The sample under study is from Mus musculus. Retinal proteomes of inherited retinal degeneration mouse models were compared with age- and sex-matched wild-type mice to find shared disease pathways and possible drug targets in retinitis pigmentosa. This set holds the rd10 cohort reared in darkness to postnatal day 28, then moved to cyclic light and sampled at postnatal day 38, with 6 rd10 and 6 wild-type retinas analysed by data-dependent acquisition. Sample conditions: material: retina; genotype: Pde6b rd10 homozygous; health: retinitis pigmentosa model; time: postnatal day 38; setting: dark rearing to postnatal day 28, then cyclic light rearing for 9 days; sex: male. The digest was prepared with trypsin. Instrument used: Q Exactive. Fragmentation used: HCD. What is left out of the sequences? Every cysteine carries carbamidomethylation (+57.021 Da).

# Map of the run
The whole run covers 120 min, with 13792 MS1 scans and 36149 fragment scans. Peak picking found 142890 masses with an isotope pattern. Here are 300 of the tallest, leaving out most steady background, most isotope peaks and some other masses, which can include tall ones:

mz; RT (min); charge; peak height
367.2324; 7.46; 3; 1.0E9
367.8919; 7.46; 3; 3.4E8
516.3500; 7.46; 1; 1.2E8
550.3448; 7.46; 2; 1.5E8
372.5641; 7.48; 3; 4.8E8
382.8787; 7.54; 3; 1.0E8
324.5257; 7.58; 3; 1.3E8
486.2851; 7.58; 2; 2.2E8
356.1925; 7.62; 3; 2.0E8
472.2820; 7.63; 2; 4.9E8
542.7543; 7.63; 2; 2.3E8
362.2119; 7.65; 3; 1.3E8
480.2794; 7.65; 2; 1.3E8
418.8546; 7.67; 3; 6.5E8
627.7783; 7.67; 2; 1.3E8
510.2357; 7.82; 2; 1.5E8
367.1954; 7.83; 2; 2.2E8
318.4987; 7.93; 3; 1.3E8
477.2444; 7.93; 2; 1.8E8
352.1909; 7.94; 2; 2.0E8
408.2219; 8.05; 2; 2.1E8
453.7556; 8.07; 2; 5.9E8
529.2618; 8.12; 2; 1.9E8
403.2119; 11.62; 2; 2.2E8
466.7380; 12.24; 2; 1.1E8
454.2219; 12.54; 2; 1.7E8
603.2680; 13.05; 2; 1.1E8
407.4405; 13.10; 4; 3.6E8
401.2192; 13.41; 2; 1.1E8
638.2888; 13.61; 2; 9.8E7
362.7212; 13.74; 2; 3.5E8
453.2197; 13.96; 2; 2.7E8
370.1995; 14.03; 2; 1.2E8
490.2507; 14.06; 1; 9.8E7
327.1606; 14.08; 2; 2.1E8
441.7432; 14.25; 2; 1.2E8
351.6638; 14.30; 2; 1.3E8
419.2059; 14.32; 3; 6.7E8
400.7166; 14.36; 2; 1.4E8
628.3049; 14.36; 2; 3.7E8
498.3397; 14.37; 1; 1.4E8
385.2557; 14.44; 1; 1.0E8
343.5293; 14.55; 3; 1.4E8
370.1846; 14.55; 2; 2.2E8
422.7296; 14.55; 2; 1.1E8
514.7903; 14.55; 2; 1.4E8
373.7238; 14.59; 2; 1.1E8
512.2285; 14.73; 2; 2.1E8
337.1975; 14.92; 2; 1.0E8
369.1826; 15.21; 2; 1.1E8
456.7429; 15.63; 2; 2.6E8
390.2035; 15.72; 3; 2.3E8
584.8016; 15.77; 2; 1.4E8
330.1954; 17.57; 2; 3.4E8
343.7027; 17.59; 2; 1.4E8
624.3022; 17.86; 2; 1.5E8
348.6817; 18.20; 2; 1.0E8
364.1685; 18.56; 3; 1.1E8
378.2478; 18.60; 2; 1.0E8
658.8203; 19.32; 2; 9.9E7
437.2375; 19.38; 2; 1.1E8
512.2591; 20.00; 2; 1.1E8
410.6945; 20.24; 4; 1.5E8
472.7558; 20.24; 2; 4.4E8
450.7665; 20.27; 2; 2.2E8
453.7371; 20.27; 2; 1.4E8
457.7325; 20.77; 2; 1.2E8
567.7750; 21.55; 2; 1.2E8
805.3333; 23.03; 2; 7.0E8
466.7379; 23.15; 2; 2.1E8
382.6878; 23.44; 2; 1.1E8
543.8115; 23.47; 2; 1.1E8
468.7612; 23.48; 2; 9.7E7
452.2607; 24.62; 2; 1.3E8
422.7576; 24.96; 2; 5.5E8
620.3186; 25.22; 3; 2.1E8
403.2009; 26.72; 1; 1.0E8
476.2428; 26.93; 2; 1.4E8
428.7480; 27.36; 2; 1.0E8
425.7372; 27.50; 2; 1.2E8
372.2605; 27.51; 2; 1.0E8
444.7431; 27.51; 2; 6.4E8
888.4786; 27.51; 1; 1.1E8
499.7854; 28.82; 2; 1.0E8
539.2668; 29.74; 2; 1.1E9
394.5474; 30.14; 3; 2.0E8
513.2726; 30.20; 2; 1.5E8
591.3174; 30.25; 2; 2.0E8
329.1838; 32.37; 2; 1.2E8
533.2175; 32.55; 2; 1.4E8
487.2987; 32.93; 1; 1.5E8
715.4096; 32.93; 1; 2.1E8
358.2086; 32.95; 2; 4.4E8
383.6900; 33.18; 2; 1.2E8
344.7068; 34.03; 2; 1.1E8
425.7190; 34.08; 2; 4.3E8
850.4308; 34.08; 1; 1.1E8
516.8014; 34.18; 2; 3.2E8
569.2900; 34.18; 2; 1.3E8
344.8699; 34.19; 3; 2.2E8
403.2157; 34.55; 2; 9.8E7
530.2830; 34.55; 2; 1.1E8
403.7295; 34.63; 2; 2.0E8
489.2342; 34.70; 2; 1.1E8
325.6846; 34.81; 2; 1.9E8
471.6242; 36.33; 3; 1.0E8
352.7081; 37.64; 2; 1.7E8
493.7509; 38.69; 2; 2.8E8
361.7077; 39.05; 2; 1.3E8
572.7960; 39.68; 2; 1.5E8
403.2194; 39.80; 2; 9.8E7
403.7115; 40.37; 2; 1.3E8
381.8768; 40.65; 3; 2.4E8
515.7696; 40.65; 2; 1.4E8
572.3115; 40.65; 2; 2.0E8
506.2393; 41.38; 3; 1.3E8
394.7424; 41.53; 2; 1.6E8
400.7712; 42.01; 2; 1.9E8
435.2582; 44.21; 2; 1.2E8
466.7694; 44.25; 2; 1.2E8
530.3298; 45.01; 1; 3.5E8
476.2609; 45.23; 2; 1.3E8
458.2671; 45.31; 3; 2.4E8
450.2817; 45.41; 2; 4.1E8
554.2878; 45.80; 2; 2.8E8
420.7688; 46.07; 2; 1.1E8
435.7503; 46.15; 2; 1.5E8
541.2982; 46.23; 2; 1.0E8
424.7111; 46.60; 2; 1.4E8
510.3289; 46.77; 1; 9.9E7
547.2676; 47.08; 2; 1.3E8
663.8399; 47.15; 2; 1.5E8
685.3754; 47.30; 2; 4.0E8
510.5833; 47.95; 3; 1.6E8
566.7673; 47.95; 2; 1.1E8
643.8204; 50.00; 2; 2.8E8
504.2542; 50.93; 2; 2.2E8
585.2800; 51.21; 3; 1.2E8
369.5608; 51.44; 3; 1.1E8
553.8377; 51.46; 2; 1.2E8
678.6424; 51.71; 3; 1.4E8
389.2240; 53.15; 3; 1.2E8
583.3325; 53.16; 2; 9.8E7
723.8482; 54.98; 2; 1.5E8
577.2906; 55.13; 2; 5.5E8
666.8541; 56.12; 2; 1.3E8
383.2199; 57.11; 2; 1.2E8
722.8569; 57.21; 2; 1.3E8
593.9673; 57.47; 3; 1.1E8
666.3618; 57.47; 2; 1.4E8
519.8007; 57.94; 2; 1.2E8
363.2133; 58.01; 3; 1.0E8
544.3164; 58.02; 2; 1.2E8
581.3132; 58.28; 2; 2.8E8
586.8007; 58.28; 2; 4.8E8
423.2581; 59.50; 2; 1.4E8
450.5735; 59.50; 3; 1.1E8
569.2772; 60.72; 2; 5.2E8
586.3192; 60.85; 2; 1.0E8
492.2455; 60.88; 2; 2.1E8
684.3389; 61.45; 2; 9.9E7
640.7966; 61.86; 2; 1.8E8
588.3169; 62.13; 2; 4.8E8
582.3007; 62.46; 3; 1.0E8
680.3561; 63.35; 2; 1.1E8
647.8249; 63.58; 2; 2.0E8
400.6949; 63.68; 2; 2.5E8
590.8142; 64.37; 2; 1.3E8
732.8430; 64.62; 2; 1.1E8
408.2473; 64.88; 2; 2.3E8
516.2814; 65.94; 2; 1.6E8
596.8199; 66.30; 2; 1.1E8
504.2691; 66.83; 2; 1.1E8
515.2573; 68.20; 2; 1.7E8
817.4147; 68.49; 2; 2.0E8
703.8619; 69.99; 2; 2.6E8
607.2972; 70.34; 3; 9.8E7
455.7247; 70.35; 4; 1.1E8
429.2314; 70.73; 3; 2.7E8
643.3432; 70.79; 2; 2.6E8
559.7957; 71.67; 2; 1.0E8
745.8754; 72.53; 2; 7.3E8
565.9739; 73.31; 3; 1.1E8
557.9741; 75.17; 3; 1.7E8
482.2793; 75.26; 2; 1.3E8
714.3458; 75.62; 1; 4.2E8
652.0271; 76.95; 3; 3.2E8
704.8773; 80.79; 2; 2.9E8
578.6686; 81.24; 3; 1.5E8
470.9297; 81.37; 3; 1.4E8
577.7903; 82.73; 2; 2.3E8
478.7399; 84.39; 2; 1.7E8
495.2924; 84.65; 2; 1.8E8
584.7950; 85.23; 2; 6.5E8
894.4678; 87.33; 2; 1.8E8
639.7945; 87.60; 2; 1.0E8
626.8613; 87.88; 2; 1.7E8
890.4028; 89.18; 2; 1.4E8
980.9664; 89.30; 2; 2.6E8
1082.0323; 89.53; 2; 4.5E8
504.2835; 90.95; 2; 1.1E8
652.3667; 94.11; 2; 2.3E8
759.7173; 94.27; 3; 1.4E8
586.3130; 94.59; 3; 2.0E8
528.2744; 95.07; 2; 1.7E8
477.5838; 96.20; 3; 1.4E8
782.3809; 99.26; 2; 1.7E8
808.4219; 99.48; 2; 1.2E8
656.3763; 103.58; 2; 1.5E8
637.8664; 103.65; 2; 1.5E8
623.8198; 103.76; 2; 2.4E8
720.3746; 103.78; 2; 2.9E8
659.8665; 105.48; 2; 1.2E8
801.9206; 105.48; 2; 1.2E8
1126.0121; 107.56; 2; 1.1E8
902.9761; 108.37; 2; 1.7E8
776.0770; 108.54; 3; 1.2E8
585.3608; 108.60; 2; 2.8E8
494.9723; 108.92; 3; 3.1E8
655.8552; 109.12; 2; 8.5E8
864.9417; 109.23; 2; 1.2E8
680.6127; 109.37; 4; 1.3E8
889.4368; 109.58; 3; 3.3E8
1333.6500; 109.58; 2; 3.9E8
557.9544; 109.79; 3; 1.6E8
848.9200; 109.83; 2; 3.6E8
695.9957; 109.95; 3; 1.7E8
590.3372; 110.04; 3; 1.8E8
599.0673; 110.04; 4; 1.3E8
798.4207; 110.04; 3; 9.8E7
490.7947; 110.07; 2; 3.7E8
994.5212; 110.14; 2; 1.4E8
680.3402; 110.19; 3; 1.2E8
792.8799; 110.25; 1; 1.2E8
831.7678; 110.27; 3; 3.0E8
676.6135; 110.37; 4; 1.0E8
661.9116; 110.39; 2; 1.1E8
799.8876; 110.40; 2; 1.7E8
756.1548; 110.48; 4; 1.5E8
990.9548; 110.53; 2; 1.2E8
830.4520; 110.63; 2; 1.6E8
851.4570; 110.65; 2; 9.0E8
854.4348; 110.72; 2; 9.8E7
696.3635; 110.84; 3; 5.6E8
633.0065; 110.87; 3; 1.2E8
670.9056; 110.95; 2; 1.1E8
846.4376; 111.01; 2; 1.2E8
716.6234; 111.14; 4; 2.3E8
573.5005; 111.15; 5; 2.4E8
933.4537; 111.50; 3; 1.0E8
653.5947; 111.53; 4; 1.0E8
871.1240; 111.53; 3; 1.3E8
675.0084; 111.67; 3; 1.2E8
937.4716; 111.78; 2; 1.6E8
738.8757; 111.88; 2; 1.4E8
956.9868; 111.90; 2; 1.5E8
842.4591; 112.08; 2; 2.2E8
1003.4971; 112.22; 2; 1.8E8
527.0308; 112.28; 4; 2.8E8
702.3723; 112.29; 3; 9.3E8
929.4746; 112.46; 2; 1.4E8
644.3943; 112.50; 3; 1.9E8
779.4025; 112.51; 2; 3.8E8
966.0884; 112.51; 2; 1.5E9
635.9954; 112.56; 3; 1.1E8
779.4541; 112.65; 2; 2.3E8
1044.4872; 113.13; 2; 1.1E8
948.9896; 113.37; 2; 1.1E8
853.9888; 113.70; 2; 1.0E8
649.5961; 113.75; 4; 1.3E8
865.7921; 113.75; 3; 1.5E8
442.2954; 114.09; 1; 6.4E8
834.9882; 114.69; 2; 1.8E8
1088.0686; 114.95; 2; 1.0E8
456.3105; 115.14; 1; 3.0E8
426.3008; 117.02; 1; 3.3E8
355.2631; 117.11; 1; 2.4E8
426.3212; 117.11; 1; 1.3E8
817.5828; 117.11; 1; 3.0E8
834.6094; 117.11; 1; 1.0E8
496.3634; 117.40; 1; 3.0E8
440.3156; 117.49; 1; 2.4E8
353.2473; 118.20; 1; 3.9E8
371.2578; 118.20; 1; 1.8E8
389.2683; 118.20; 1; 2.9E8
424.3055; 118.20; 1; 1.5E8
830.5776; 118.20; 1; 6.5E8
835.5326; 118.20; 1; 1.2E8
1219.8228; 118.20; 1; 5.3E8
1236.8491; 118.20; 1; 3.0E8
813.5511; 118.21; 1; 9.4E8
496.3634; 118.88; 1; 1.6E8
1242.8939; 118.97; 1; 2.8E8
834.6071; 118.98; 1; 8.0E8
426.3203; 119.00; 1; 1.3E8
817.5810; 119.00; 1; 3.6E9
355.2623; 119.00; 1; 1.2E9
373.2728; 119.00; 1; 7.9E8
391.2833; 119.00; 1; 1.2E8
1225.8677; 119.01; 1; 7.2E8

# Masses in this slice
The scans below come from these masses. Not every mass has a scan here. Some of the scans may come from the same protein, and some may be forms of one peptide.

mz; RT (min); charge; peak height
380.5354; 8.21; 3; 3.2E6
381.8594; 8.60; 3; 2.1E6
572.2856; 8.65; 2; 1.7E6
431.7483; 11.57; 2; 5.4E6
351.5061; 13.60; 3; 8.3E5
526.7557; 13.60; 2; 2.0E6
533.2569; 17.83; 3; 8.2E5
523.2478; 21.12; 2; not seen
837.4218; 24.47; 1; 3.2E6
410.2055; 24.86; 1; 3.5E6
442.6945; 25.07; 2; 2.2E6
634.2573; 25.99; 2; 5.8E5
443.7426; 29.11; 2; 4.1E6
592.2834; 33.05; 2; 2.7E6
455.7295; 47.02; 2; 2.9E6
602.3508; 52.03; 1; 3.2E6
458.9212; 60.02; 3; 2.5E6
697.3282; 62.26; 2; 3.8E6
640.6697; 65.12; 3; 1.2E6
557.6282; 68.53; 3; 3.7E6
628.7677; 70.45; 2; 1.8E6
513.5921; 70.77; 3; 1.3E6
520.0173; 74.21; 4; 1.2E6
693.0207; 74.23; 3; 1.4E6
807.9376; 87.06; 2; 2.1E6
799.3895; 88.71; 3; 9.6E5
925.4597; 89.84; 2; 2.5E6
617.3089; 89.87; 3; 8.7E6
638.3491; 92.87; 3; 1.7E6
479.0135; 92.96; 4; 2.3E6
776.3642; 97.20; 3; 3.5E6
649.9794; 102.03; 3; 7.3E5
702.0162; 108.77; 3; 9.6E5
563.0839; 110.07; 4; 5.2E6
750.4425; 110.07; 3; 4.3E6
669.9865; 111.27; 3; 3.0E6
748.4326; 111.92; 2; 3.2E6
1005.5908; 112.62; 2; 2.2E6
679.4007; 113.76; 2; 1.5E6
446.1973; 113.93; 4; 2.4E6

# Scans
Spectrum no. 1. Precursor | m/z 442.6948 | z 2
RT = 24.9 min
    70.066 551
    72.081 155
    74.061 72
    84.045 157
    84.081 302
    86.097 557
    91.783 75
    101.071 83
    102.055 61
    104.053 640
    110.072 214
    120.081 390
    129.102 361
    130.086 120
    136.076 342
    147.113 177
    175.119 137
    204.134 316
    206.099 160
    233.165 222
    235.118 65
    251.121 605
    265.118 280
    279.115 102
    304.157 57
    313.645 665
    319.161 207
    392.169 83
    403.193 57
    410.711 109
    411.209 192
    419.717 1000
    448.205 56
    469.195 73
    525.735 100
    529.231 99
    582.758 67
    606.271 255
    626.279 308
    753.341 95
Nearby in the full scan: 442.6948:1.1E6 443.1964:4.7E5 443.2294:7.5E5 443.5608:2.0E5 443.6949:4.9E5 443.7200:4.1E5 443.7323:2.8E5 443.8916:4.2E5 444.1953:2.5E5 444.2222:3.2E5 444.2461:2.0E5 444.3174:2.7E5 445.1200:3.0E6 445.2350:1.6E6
Best match: MFESENK - 0.90
Ion assignments: [(147.11, "y1"), (606.27, "y5"), (753.34, "y6"), (279.12, "b2"), (129.10, "y1-H2O"), (130.09, "y1-NH3"), (251.12, "a2"), (84.05, "immonium E-H2O"), (84.08, "immonium K-NH3"), (102.06, "immonium E"), (104.05, "immonium M"), (120.08, "immonium F")]

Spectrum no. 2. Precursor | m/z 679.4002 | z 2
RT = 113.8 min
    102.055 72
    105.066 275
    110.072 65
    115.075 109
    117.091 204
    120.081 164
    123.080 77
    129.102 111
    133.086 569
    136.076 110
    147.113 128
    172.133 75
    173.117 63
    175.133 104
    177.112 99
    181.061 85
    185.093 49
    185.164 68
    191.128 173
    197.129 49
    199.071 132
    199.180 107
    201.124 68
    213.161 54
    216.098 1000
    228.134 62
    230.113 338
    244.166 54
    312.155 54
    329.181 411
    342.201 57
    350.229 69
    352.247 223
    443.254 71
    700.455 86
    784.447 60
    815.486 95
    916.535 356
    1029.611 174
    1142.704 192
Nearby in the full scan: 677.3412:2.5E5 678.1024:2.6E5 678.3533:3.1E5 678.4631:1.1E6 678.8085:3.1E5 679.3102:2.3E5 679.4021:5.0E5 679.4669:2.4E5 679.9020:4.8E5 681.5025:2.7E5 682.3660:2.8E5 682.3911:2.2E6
Best match: SQLITDIIDIVK - 0.99
Ion assignments: [(147.11, "y1"), (700.46, "y6"), (815.49, "y7"), (916.54, "y8"), (1029.61, "y9"), (1142.70, "y10"), (216.10, "b2"), (329.18, "b3"), (129.10, "y1-H2O"), (199.07, "b2-NH3"), (312.16, "b3-NH3"), (185.16, "internal IV-CO"), (213.16, "internal IV"), (342.20, "internal DII")]

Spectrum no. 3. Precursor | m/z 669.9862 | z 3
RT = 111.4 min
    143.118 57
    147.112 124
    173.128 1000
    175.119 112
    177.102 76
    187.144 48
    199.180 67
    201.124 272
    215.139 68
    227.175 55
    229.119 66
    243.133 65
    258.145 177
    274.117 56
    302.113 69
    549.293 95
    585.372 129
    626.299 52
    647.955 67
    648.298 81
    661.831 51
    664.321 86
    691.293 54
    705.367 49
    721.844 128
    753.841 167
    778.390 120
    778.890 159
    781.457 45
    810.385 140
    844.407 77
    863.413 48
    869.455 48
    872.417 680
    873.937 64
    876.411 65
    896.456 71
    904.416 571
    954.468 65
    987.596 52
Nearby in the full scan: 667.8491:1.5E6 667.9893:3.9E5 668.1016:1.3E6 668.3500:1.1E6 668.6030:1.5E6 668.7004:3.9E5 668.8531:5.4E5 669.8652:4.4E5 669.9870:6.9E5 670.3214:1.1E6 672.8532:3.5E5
Best match: TVGMLSNMISFYDM[Oxidation]ARR - 0.85
Ion assignments: [(175.12, "y1"), (549.29, "y4"), (664.32, "y5"), (753.84, "y12++"), (810.39, "y13++"), (904.42, "y15++"), (201.12, "b2"), (258.15, "b3"), (721.84, "y12-CH4SO++"), (778.39, "y13-CH4SO++"), (872.42, "y15-CH4SO++"), (173.13, "a2"), (778.89, "y13-CH4SO++ 13C")]

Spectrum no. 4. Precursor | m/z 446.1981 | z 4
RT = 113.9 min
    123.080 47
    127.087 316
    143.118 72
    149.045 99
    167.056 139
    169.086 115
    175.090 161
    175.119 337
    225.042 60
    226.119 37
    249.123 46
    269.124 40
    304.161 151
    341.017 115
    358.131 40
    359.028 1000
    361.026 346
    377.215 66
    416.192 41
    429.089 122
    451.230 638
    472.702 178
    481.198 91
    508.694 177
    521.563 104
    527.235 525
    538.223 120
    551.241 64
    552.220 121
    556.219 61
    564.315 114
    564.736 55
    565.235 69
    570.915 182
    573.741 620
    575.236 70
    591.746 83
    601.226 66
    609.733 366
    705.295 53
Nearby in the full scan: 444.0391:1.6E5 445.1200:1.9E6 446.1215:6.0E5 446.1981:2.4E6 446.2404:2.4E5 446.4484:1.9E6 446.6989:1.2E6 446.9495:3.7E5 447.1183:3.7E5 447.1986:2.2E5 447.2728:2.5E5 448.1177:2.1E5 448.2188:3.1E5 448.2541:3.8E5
Best match: no confident match

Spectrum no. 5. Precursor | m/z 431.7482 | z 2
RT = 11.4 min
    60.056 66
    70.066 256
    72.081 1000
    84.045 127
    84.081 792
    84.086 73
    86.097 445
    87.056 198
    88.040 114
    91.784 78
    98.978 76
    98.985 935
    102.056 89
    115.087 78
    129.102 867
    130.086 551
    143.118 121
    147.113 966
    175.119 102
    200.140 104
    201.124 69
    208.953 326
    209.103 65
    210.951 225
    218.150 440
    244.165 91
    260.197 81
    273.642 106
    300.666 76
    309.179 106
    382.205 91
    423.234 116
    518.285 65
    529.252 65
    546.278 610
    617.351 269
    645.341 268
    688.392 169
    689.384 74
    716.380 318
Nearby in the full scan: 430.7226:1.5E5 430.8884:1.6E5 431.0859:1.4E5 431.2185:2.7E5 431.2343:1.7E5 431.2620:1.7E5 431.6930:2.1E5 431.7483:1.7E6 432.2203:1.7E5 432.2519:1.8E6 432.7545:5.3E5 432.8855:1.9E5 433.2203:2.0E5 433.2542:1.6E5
Best match: RFQNVAK - 0.35
Ion assignments: [(147.11, "y1"), (218.15, "y2"), (546.28, "b4"), (273.64, "b4++"), (645.34, "b5"), (716.38, "b6"), (129.10, "y1-H2O"), (130.09, "y1-NH3"), (200.14, "y2-H2O"), (201.12, "y2-NH3"), (529.25, "b4-NH3"), (518.29, "a4"), (617.35, "a5"), (688.39, "a6"), (423.23, "p-NH3++"), (72.08, "immonium V"), (84.05, "immonium Q-NH3"), (84.08, "immonium K-NH3"), (87.06, "immonium N")]

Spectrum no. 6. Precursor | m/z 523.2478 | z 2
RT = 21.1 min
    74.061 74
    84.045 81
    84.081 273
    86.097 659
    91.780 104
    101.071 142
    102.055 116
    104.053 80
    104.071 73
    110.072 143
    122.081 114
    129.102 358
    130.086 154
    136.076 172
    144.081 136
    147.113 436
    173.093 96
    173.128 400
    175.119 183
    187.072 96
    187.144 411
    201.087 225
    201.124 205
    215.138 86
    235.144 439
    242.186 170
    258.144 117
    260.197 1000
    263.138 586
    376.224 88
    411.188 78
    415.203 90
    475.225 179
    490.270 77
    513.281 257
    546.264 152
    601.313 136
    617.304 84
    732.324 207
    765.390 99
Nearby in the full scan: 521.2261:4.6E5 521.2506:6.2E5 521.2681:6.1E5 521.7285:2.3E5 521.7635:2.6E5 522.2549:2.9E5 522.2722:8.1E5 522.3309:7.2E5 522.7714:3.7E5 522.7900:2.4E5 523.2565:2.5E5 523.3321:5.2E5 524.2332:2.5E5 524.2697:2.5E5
Best match: EAIDAAGEGGR - 0.99
Ion assignments: [(175.12, "y1"), (475.23, "y5"), (546.26, "y6"), (617.30, "y7"), (732.32, "y8"), (201.09, "b2"), (411.19, "b4-H2O"), (102.06, "a1"), (173.09, "a2"), (84.05, "immonium E-H2O"), (86.10, "immonium L/I")]

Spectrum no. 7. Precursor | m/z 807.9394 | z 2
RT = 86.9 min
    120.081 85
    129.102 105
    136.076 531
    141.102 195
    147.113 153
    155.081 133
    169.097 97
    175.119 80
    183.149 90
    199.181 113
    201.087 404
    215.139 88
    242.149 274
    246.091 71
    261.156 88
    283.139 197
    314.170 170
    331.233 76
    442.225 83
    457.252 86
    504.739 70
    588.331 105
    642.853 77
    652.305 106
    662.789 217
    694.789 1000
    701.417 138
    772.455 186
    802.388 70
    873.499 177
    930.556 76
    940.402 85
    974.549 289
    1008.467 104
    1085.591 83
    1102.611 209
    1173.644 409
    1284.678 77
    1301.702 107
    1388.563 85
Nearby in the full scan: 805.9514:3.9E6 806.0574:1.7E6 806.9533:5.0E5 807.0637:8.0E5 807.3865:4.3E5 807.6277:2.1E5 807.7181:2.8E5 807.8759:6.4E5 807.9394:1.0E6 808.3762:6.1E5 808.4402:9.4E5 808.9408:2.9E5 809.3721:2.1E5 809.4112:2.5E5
Best match: AELQAQTTALEQAIK - 0.99
Ion assignments: [(147.11, "y1"), (331.23, "y3"), (588.33, "y5"), (701.42, "y6"), (772.46, "y7"), (873.50, "y8"), (974.55, "y9"), (1102.61, "y10"), (1173.64, "y11"), (1301.70, "y12"), (201.09, "b2"), (314.17, "b3"), (442.23, "b4"), (129.10, "y1-H2O"), (1085.59, "y10-NH3"), (1284.68, "y12-NH3"), (242.15, "internal LQ")]

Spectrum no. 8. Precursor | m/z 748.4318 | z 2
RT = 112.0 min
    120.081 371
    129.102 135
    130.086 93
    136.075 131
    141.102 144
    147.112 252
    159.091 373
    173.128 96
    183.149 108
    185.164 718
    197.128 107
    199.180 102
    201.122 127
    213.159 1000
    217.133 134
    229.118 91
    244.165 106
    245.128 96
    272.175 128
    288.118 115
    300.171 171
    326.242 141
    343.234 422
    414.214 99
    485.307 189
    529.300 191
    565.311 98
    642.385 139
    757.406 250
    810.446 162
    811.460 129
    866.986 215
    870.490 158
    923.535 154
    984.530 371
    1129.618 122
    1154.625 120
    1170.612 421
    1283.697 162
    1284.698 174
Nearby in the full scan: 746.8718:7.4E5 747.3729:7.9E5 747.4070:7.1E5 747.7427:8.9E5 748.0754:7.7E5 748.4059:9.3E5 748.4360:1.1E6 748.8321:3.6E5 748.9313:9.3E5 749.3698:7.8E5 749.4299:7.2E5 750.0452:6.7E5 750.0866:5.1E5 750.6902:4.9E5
Best match: VLIWNLDIGEPVK - 0.99
Ion assignments: [(147.11, "y1"), (343.23, "y3"), (529.30, "y5"), (642.39, "y6"), (757.41, "y7"), (870.49, "y8"), (984.53, "y9"), (1170.61, "y10"), (1283.70, "y11"), (213.16, "b2"), (326.24, "b3"), (129.10, "y1-H2O"), (130.09, "y1-NH3"), (185.16, "a2"), (197.13, "internal PV"), (201.12, "internal LD-CO"), (229.12, "internal LD"), (272.18, "internal IW-CO"), (300.17, "internal IW"), (414.21, "internal IWN"), (159.09, "immonium W"), (1284.70, "y11 13C")]

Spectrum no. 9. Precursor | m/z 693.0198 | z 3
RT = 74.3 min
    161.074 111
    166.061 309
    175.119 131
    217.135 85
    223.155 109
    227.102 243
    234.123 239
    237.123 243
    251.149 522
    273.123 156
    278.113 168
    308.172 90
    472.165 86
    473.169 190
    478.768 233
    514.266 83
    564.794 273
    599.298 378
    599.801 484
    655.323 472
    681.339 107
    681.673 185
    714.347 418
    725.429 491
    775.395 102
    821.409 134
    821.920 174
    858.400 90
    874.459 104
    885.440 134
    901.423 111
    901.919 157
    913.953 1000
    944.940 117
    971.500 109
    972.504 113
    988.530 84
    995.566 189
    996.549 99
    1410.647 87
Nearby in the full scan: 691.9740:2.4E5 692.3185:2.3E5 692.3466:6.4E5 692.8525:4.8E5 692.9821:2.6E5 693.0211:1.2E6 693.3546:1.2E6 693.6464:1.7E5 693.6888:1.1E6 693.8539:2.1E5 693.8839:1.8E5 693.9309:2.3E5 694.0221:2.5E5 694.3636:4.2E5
Best match: IHGQTIPSDGDIFTYTRR - 0.90
Ion assignments: [(175.12, "y1"), (478.77, "y7++"), (564.79, "y9++"), (714.35, "y12++"), (821.41, "y14++"), (885.44, "y15++"), (913.95, "y16++"), (655.32, "y17+++"), (251.15, "b2"), (308.17, "b3"), (1410.65, "y12-NH3"), (223.16, "a2"), (472.17, "internal PSDGD")]

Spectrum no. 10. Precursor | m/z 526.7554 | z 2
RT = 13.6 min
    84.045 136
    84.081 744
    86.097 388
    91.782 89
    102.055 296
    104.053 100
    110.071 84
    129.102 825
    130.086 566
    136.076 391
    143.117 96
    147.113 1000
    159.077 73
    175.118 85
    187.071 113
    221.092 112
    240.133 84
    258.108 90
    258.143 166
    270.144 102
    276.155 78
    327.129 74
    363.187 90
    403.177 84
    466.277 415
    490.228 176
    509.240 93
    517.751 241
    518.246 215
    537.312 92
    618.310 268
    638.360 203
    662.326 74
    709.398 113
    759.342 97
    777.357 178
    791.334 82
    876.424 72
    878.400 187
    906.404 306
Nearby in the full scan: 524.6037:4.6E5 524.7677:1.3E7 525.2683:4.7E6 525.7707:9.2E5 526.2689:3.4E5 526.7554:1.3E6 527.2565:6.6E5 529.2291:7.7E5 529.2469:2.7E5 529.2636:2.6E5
Best match: MRDLSSSEK - 0.99
Ion assignments: [(147.11, "y1"), (276.16, "y2"), (363.19, "y3"), (403.18, "b3"), (777.36, "b7"), (906.40, "b8"), (129.10, "y1-H2O"), (130.09, "y1-NH3"), (258.14, "y2-H2O"), (759.34, "b7-H2O"), (878.40, "a8"), (517.75, "p-H2O++"), (518.25, "p-NH3++"), (84.05, "immonium E-H2O"), (84.08, "immonium K-NH3"), (86.10, "immonium L/I"), (102.06, "immonium E"), (104.05, "immonium M")]

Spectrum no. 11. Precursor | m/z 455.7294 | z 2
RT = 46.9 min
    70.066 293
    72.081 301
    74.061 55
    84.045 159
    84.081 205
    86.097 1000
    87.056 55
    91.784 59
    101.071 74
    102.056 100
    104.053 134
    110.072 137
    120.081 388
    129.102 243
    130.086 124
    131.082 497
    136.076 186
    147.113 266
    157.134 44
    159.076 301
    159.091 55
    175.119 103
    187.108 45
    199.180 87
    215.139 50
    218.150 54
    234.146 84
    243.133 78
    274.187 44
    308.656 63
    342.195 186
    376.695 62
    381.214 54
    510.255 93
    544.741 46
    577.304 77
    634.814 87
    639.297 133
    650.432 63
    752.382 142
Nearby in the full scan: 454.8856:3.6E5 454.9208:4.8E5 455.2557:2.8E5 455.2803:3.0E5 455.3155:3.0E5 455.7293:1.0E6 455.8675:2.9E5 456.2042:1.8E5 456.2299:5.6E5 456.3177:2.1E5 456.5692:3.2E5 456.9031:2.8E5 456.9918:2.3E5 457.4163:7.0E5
Best match: SALEEFSK - 0.99
Ion assignments: [(147.11, "y1"), (234.15, "y2"), (381.21, "y3"), (510.26, "y4"), (639.30, "y5"), (752.38, "y6"), (376.70, "y6++"), (159.08, "b2"), (129.10, "y1-H2O"), (130.09, "y1-NH3"), (131.08, "a2"), (215.14, "internal LE-CO"), (243.13, "internal LE"), (84.05, "immonium E-H2O"), (84.08, "immonium K-NH3"), (86.10, "immonium L/I"), (102.06, "immonium E"), (120.08, "immonium F")]

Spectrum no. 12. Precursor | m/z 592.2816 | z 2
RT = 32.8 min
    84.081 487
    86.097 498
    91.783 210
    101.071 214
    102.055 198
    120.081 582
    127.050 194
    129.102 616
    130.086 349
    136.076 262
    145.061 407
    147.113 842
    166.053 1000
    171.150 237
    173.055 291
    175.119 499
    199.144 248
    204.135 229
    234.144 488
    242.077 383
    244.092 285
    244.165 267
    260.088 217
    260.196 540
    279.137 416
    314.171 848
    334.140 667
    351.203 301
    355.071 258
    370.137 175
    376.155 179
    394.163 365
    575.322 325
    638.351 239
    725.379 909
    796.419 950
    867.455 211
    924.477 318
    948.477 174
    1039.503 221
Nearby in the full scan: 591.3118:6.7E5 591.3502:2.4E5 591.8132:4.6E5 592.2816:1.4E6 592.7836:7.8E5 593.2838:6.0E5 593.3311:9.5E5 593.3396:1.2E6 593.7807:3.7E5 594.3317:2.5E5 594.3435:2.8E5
Best match: GSDGAASSYQLK - 0.99
Ion assignments: [(147.11, "y1"), (260.20, "y2"), (638.35, "y5"), (725.38, "y6"), (796.42, "y7"), (867.46, "y8"), (924.48, "y9"), (1039.50, "y10"), (145.06, "b2"), (260.09, "b3"), (129.10, "y1-H2O"), (130.09, "y1-NH3"), (127.05, "b2-H2O"), (242.08, "b3-H2O"), (370.14, "b5-H2O"), (173.06, "internal DG"), (244.09, "internal DGA"), (84.08, "immonium K-NH3"), (86.10, "immonium L/I"), (101.07, "immonium Q"), (136.08, "immonium Y")]

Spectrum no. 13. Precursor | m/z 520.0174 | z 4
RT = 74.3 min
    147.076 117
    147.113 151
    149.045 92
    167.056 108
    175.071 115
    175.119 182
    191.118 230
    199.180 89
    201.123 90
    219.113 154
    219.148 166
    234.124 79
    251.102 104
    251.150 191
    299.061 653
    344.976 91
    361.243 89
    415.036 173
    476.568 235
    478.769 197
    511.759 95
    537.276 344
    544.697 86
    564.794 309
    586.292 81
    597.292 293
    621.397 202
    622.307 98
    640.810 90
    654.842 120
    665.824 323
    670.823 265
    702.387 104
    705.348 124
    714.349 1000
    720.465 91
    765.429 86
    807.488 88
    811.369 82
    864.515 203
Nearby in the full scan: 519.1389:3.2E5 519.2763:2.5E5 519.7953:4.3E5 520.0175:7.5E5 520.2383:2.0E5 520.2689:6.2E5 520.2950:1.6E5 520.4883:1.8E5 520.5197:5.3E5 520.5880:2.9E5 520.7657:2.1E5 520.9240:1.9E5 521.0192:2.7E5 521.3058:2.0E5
Same neutral mass as scan 9, at another charge and at about the same time. Recurring here: scan 9's b2, y1, y7++, y9++ and y12++.
Best match: IHGQTIPSDGDIFTYTRR - 0.90
Ion assignments: [(175.12, "y1"), (478.77, "y7++"), (564.79, "y9++"), (622.31, "y10++"), (665.82, "y11++"), (714.35, "y12++"), (476.57, "y12+++"), (251.15, "b2"), (537.28, "b5"), (705.35, "y12-H2O++")]

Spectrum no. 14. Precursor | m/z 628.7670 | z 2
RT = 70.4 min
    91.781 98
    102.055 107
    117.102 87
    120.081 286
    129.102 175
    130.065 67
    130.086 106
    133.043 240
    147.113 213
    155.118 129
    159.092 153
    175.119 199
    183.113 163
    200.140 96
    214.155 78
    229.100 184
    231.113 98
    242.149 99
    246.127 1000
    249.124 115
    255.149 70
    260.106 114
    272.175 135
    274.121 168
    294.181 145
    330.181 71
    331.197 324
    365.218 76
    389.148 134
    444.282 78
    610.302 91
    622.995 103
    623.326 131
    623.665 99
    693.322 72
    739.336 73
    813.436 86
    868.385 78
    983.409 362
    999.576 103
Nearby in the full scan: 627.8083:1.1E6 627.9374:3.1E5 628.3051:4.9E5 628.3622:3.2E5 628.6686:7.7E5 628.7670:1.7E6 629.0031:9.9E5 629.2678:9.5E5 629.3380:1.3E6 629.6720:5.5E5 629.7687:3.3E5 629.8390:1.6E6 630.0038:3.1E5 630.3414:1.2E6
Best match: CLDEEMNAFK - 0.99
Ion assignments: [(147.11, "y1"), (294.18, "y2"), (365.22, "y3"), (610.30, "y5"), (739.34, "y6"), (868.39, "y7"), (983.41, "y8"), (274.12, "b2"), (389.15, "b3"), (129.10, "y1-H2O"), (130.09, "y1-NH3"), (133.04, "a1"), (246.13, "a2"), (102.06, "immonium E"), (120.08, "immonium F")]

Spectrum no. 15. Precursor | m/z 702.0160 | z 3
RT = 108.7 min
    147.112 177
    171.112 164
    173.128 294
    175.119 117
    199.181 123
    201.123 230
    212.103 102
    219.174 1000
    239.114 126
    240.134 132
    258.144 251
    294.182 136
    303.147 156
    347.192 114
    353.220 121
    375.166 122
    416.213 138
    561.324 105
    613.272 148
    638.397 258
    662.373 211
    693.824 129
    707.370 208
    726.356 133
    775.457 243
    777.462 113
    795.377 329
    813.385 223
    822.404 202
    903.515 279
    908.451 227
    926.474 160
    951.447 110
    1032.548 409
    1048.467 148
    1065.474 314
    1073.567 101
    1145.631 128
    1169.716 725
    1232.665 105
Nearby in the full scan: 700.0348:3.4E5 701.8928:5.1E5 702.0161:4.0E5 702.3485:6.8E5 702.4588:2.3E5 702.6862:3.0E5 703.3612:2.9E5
Best match: THPNYISIINEDGNEIFK - 0.99
Ion assignments: [(147.11, "y1"), (294.18, "y2"), (707.37, "y6"), (822.40, "y7"), (951.45, "y8"), (1065.47, "y9"), (239.11, "b2"), (613.27, "b5"), (726.36, "b6"), (813.39, "b7"), (926.47, "b8"), (1048.47, "y9-NH3"), (795.38, "b7-H2O"), (908.45, "b8-H2O"), (375.17, "internal PNY")]

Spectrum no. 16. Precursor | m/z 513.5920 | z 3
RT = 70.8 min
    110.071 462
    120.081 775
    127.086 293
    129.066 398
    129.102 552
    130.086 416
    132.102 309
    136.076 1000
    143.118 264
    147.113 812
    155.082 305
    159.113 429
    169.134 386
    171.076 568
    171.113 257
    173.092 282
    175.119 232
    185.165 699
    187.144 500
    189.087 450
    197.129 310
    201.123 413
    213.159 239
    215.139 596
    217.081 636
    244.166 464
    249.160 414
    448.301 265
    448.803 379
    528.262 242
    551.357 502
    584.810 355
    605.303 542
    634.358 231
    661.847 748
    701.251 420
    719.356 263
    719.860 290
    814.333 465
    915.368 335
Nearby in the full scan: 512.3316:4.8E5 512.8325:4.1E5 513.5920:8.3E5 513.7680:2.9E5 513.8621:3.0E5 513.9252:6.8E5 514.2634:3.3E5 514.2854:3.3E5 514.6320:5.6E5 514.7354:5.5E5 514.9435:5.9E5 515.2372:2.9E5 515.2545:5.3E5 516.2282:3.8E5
Best match: TDLTDYLNRHYK - 0.90
Ion assignments: [(147.11, "y1"), (605.30, "y9++"), (661.85, "y10++"), (719.36, "y11++"), (217.08, "b2"), (129.10, "y1-H2O"), (130.09, "y1-NH3"), (189.09, "a2"), (110.07, "immonium H"), (136.08, "immonium Y"), (719.86, "y11++ 13C")]

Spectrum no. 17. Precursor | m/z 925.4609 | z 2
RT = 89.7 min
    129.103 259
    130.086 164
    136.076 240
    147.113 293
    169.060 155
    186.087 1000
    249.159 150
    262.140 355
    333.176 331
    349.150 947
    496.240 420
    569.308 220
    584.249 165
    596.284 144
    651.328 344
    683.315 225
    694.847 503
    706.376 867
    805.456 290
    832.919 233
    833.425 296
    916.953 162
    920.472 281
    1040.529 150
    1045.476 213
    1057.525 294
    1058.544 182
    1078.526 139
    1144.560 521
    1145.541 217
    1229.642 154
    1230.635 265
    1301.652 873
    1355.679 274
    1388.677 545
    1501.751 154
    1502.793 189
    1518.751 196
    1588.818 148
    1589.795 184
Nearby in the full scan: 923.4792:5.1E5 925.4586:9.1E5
Best match: GQYISPFHDVPIYADK - 0.99
Ion assignments: [(147.11, "y1"), (262.14, "y2"), (333.18, "y3"), (496.24, "y4"), (706.38, "y6"), (805.46, "y7"), (920.47, "y8"), (1057.53, "y9"), (1301.65, "y11"), (651.33, "y11++"), (1388.68, "y12"), (694.85, "y12++"), (1501.75, "y13"), (832.92, "y14++"), (186.09, "b2"), (349.15, "b3"), (1045.48, "b9"), (129.10, "y1-H2O"), (130.09, "y1-NH3"), (169.06, "b2-NH3"), (916.95, "p-NH3++"), (596.28, "internal PFHDV"), (136.08, "immonium Y"), (833.43, "y14++ 13C")]

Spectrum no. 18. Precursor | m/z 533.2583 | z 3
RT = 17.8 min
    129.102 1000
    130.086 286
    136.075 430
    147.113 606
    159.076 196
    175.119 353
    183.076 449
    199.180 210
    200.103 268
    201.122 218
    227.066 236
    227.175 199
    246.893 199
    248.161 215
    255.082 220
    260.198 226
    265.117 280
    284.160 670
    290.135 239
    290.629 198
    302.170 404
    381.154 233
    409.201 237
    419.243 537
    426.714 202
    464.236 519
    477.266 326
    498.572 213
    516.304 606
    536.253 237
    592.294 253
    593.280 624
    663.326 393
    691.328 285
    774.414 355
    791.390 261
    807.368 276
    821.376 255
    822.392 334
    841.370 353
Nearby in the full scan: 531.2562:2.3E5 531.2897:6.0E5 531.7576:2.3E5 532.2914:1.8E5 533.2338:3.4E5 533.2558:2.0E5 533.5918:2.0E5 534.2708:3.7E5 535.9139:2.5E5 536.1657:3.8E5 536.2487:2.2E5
Best match: AQQDHLNQADASATK - 0.99
Ion assignments: [(147.11, "y1"), (248.16, "y2"), (477.27, "y5"), (592.29, "y6"), (663.33, "y7"), (791.39, "y8"), (200.10, "b2"), (290.63, "b5++"), (807.37, "b7"), (129.10, "y1-H2O"), (130.09, "y1-NH3"), (302.17, "y3-NH3"), (691.33, "y13-NH3++"), (183.08, "b2-NH3"), (381.15, "internal QDH")]

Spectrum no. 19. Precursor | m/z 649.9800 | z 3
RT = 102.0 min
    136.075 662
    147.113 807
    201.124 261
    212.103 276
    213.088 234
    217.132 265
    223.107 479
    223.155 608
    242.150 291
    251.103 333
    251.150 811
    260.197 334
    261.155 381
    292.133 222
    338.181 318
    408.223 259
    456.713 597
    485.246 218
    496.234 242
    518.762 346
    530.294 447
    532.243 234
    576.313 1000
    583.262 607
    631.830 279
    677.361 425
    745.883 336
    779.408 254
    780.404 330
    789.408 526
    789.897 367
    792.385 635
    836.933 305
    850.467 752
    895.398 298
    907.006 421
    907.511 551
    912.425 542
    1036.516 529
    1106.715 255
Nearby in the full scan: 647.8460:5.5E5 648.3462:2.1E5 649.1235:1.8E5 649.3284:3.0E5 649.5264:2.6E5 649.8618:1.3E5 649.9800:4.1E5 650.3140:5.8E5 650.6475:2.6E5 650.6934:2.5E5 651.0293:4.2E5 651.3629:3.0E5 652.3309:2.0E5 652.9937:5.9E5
Best match: PNFSHLTDPFDTPAFNK - 0.99
Ion assignments: [(147.11, "y1"), (261.16, "y2"), (408.22, "y3"), (576.31, "y5"), (677.36, "y6"), (792.39, "y7"), (1036.52, "y9"), (518.76, "y9++"), (212.10, "b2"), (583.26, "b5"), (292.13, "b5++"), (912.43, "b8"), (456.71, "b8++"), (895.40, "b8-NH3"), (496.23, "b9-H2O++"), (213.09, "internal DP"), (223.16, "internal HL-CO"), (251.15, "internal HL"), (338.18, "internal SHL")]

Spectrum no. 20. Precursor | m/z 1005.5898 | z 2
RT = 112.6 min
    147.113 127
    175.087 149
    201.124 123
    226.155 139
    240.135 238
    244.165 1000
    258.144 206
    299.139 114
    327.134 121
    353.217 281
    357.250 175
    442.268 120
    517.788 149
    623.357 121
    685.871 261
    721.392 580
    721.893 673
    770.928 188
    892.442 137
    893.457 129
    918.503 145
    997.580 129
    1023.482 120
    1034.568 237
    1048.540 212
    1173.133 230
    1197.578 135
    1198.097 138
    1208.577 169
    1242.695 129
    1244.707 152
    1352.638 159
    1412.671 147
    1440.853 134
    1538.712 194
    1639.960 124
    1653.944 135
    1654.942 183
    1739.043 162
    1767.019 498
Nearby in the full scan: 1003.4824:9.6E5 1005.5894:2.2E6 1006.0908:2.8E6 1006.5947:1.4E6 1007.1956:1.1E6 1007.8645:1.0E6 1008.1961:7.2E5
Best match: FQEEVKIPRVNISLLPK - 0.90
Ion assignments: [(147.11, "y1"), (244.17, "y2"), (357.25, "y3"), (770.93, "b13++"), (1653.94, "b14"), (1767.02, "b15"), (226.16, "y2-H2O"), (1654.94, "b14 13C")]

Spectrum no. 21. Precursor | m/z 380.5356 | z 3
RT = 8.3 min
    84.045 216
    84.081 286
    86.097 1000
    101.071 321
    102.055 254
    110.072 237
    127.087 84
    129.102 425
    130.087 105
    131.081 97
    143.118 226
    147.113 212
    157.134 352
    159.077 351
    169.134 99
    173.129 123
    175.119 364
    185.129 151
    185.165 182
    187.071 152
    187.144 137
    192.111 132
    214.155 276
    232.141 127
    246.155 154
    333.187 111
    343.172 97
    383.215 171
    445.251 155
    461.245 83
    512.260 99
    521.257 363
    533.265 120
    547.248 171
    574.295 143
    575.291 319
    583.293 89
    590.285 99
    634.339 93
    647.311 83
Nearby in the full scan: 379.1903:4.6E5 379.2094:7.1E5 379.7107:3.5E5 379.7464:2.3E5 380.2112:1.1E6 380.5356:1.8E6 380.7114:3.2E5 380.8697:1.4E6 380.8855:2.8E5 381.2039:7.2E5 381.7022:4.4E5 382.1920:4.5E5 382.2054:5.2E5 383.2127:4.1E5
Best match: ARDLTAEHAR - 0.99
Ion assignments: [(175.12, "y1"), (246.16, "y2"), (383.22, "y3"), (192.11, "y3++"), (512.26, "y4"), (583.29, "y5"), (343.17, "b3"), (84.05, "immonium E-H2O"), (86.10, "immonium L/I"), (102.06, "immonium E"), (110.07, "immonium H")]

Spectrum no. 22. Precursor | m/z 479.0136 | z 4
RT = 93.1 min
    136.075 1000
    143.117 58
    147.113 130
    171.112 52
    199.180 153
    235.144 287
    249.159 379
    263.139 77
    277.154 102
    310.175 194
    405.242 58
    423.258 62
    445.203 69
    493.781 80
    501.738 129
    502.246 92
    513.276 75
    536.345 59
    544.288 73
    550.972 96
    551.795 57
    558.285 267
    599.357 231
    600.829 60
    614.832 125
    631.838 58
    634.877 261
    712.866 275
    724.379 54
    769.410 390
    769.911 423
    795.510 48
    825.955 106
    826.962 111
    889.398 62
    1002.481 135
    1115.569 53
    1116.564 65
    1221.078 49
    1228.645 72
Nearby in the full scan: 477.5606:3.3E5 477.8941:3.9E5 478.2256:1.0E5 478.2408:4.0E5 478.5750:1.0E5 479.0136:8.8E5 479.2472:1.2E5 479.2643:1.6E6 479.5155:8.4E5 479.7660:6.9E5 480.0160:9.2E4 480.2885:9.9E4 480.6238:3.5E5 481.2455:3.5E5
Best match: VYLLYRPGHYDILYK - 0.99
Ion assignments: [(147.11, "y1"), (310.18, "y2"), (423.26, "y3"), (536.35, "y4"), (712.87, "y11++"), (769.41, "y12++"), (513.28, "y12+++"), (825.96, "y13++"), (550.97, "y13+++"), (263.14, "b2"), (631.84, "b10++"), (544.29, "y9-H2O++"), (235.14, "a2"), (249.16, "internal YL-CO"), (277.15, "internal YL"), (136.08, "immonium Y"), (769.91, "y12++ 13C")]

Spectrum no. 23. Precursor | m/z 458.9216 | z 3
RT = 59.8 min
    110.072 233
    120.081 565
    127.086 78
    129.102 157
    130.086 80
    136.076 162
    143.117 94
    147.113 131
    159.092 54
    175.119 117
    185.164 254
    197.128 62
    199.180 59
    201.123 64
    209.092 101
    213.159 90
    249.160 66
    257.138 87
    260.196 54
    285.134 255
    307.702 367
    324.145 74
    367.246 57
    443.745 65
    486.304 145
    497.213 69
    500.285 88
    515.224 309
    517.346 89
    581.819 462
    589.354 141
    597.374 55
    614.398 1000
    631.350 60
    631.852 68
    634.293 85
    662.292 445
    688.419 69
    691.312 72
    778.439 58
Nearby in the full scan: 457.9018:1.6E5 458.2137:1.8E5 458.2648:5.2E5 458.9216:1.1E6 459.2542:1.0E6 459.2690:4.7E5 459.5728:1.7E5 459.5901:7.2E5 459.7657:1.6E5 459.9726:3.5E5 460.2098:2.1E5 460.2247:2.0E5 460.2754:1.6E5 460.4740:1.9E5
Best match: HFTEFVPLRTK - 0.99
Ion assignments: [(147.11, "y1"), (517.35, "y4"), (614.40, "y5"), (307.70, "y5++"), (285.13, "b2"), (515.22, "b4"), (662.29, "b5"), (129.10, "y1-H2O"), (130.09, "y1-NH3"), (597.37, "y5-NH3"), (497.21, "b4-H2O"), (257.14, "a2"), (634.29, "a5"), (197.13, "internal VP"), (367.25, "internal PLR"), (110.07, "immonium H"), (120.08, "immonium F")]

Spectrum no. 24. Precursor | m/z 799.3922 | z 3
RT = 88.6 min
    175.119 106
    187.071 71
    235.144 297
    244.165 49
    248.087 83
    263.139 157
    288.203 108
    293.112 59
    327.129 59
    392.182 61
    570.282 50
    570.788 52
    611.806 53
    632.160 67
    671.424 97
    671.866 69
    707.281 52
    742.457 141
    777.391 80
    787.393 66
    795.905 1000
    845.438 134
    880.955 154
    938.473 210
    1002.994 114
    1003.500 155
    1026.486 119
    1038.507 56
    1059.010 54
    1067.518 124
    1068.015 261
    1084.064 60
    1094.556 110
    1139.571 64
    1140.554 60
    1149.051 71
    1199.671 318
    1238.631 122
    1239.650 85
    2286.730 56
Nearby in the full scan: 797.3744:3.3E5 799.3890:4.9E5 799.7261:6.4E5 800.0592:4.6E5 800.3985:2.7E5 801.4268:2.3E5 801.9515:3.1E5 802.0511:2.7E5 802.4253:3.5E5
Best match: VYEEDAVPGLTPCRFTGSEIR - 0.99
Ion assignments: [(175.12, "y1"), (288.20, "y2"), (611.81, "y10++"), (795.91, "y14++"), (845.44, "y15++"), (880.96, "y16++"), (938.47, "y17++"), (1002.99, "y18++"), (1067.52, "y19++"), (1149.05, "y20++"), (263.14, "b2"), (392.18, "b3"), (707.28, "b6"), (787.39, "y14-NH3++"), (1059.01, "y19-NH3++"), (235.14, "a2"), (187.07, "internal DA"), (293.11, "internal YE"), (1003.50, "y18++ 13C"), (1068.02, "y19++ 13C")]

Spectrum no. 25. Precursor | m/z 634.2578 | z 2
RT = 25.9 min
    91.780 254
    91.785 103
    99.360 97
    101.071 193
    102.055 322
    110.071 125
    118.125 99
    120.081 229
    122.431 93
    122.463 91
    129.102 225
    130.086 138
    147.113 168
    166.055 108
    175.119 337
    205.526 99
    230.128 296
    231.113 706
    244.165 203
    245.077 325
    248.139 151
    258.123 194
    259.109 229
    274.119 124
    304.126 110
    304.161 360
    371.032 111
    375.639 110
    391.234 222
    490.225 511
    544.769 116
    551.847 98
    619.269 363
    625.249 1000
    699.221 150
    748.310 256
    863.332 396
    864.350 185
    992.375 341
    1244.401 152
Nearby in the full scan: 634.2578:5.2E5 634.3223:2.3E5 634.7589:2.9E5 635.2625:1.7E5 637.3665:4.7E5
Best match: QFEDEEGEER - 0.99
Ion assignments: [(175.12, "y1"), (304.16, "y2"), (490.23, "y4"), (619.27, "y5"), (748.31, "y6"), (863.33, "y7"), (992.38, "y8"), (258.12, "b2-H2O"), (259.11, "b2-NH3"), (101.07, "a1"), (248.14, "a2"), (625.25, "p-H2O++"), (245.08, "internal ED"), (102.06, "immonium E"), (120.08, "immonium F")]

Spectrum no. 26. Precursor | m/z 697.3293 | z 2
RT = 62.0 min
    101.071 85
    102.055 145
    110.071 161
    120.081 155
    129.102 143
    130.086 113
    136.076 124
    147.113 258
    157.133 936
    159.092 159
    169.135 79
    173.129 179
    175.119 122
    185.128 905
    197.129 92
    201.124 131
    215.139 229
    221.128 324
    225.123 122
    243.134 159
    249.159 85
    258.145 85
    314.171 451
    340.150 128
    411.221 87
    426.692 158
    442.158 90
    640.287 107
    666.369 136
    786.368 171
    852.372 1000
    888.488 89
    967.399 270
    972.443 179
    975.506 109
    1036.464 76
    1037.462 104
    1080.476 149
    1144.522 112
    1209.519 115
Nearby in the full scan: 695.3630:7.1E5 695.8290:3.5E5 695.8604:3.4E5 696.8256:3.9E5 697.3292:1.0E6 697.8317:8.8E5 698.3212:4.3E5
Best match: ALELDPDNDTYK - 0.99
Ion assignments: [(147.11, "y1"), (411.22, "y3"), (640.29, "y5"), (852.37, "y7"), (426.69, "y7++"), (967.40, "y8"), (1080.48, "y9"), (1209.52, "y10"), (185.13, "b2"), (314.17, "b3"), (129.10, "y1-H2O"), (130.09, "y1-NH3"), (157.13, "a2"), (215.14, "internal LE-CO"), (225.12, "internal LE-H2O"), (243.13, "internal LE"), (442.16, "internal DPDN"), (102.06, "immonium E"), (136.08, "immonium Y")]

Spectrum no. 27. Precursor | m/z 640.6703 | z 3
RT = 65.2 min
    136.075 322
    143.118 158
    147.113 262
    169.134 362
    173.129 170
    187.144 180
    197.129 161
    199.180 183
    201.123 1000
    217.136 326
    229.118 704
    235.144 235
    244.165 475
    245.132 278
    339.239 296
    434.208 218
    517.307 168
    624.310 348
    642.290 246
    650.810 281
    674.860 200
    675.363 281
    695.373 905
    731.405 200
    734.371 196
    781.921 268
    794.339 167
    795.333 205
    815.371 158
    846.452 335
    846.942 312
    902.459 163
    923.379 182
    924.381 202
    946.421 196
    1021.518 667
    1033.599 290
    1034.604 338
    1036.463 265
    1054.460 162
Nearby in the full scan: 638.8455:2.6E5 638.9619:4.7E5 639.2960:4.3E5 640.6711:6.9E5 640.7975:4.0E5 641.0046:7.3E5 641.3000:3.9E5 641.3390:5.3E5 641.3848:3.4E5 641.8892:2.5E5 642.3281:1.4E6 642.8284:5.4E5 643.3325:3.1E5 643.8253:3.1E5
Best match: VEETLEDAPLKPPQEPK - 0.99
Ion assignments: [(147.11, "y1"), (244.17, "y2"), (695.37, "y6"), (1033.60, "y9"), (517.31, "y9++"), (674.86, "y12++"), (731.41, "y13++"), (781.92, "y14++"), (846.45, "y15++"), (229.12, "b2"), (902.46, "y16-NH3++"), (201.12, "a2"), (339.24, "internal PLK"), (675.36, "y12++ 13C"), (1034.60, "y9 13C")]

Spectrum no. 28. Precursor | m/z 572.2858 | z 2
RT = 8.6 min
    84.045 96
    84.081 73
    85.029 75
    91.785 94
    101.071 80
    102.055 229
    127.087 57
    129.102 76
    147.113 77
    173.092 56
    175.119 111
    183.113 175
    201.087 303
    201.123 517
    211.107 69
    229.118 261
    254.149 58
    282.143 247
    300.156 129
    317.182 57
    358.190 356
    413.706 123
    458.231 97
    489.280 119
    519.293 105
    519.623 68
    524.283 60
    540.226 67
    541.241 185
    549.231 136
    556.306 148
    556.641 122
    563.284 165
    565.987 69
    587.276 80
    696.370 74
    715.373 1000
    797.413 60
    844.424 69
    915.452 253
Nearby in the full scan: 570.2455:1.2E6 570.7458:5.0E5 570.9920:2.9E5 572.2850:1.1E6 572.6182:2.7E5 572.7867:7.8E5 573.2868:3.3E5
Best match: EVAEPEGERK - 0.99
Ion assignments: [(147.11, "y1"), (489.28, "y4"), (715.37, "y6"), (358.19, "y6++"), (844.42, "y7"), (915.45, "y8"), (458.23, "y8++"), (229.12, "b2"), (300.16, "b3"), (129.10, "y1-H2O"), (413.71, "y7-H2O++"), (211.11, "b2-H2O"), (282.14, "b3-H2O"), (102.06, "a1"), (201.12, "a2"), (563.28, "p-H2O++"), (173.09, "internal AE-CO"), (201.09, "internal AE"), (84.05, "immonium E-H2O"), (84.08, "immonium K-NH3")]

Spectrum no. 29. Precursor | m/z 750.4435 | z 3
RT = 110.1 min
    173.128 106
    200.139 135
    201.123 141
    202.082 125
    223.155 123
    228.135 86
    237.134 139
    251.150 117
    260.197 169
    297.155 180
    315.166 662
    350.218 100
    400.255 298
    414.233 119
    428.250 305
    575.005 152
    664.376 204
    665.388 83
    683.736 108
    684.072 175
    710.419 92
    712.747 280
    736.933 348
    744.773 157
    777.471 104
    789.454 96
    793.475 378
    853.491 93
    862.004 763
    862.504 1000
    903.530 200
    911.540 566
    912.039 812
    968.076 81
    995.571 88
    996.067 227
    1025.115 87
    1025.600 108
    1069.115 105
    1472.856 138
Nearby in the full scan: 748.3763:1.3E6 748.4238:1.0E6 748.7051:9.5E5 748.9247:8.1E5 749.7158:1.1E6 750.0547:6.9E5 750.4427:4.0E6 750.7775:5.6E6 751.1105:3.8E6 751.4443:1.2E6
Best match: ISNIVHISNLVRPFTLGQLK - 0.90
Ion assignments: [(260.20, "y2"), (903.53, "y8"), (1472.86, "y13"), (736.93, "y13++"), (793.48, "y14++"), (862.00, "y15++"), (911.54, "y16++"), (968.08, "y17++"), (683.74, "y18+++"), (712.75, "y19+++"), (201.12, "b2"), (315.17, "b3"), (428.25, "b4"), (664.38, "b6"), (995.57, "b18++"), (789.45, "y7-NH3"), (853.49, "y15-NH3++"), (297.16, "b3-H2O"), (665.39, "b12-NH3++"), (173.13, "a2"), (400.26, "a4"), (744.77, "p-NH3+++"), (200.14, "internal NI-CO"), (202.08, "internal SN"), (223.16, "internal HI-CO"), (228.14, "internal NI"), (237.13, "internal VH"), (251.15, "internal HI"), (350.22, "internal IVH"), (414.23, "internal SNIV"), (684.07, "y18+++ 13C"), (862.50, "y15++ 13C"), (912.04, "y16++ 13C")]

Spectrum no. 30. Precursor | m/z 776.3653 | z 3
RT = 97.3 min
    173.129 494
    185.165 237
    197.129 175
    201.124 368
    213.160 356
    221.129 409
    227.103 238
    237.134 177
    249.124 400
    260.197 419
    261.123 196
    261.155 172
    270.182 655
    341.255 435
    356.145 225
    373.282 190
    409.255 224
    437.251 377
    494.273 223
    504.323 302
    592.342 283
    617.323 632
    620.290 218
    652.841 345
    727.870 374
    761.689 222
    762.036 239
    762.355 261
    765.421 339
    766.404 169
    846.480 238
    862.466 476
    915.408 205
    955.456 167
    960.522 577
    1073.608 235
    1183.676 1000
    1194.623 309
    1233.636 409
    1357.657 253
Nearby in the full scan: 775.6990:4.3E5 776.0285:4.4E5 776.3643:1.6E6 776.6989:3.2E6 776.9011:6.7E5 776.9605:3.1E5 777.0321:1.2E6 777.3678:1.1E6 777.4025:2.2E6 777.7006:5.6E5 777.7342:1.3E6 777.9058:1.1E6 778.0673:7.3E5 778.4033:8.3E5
Best match: no reliable match

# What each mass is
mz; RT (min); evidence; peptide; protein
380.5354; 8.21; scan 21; ARDLTAEHAR; Bfsp1
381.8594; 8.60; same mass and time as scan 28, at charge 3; EVAEPEGERK; Smarcc2
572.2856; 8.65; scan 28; EVAEPEGERK; Smarcc2
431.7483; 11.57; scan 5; RFQNVAK (only a guess); Hsp90b1, if the peptide is right
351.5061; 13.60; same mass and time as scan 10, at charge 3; MRDLSSSEK; Dctn1
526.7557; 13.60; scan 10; MRDLSSSEK; Dctn1
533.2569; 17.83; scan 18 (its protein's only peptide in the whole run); AQQDHLNQADASATK; Hook1 (rests on one peptide)
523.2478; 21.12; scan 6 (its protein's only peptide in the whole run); EAIDAAGEGGR; Eef1akmt1 (rests on one peptide)
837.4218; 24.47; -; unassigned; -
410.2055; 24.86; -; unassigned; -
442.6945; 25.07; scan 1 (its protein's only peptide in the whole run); MFESENK; Tarbp1 (rests on one peptide)
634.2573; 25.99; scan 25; QFEDEEGEER; Acin1
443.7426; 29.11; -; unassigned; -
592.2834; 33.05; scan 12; GSDGAASSYQLK; Dctn1
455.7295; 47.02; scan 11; SALEEFSK; Smarcc2
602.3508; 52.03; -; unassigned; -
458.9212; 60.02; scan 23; HFTEFVPLRTK; Atp6v1a
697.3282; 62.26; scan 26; ALELDPDNDTYK; Sgta
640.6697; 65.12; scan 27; VEETLEDAPLKPPQEPK; Bfsp1
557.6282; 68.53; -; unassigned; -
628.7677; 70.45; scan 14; CLDEEMNAFK; Septin6
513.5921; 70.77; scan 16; TDLTDYLNRHYK; Uqcrc1
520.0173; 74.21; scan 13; IHGQTIPSDGDIFTYTRR; Aldh1a1
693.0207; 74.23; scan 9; IHGQTIPSDGDIFTYTRR; Aldh1a1
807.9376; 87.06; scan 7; AELQAQTTALEQAIK; Bfsp1
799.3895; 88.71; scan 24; VYEEDAVPGLTPCRFTGSEIR; Uqcrc1
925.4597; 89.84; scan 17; GQYISPFHDVPIYADK; Ppa1
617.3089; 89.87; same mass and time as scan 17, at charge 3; GQYISPFHDVPIYADK; Ppa1
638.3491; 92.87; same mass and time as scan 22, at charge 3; VYLLYRPGHYDILYK; Otub1
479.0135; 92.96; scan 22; VYLLYRPGHYDILYK; Otub1
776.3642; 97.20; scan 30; unassigned; -
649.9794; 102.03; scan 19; PNFSHLTDPFDTPAFNK; Nrdc
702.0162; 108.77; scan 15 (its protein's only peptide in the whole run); THPNYISIINEDGNEIFK; Folh1 (rests on one peptide)
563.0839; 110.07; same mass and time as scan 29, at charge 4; ISNIVHISNLVRPFTLGQLK; Acin1
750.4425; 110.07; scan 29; ISNIVHISNLVRPFTLGQLK; Acin1
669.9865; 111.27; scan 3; TVGMLSNMISFYDM[Oxidation]ARR; Atp6v1a
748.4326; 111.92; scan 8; VLIWNLDIGEPVK; Coro2b
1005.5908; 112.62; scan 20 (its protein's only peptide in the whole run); FQEEVKIPRVNISLLPK; Gnptab (rests on one peptide)
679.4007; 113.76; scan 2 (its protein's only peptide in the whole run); SQLITDIIDIVK; Pitpnm2 (rests on one peptide)
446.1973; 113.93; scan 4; unassigned; -

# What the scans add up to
- Scans 3 and 23: 2 peptides of V-type proton ATPase catalytic subunit A (Atp6v1a, P50516). These scans cover residues 468-478 and 537-553 of its 617 residues.
- Scans 7, 21 and 27: 3 peptides of Filensin (Bfsp1, A2AMT1). These scans cover residues 92-101, 238-252 and 380-396 of its 669 residues.
- Scans 10 and 12: 2 peptides of Dynactin subunit 1 (Dctn1, O08788). These scans cover residues 350-361 and 377-385 of its 1281 residues.
- Scans 11 and 28: 2 peptides of SWI/SNF complex subunit SMARCC2 (Smarcc2, Q6PDG5). These scans cover residues 695-702 and 837-846 of its 1213 residues.
- Scans 16 and 24: 2 peptides of Cytochrome b-c1 complex subunit 1, mitochondrial (Uqcrc1, Q9CZ13). These scans cover residues 214-225 and 256-276 of its 480 residues.
- Scans 25 and 29: 2 peptides of Apoptotic chromatin condensation inducer in the nucleus (Acin1, Q9JIX8). These scans cover residues 305-314 and 1009-1028 of its 1338 residues.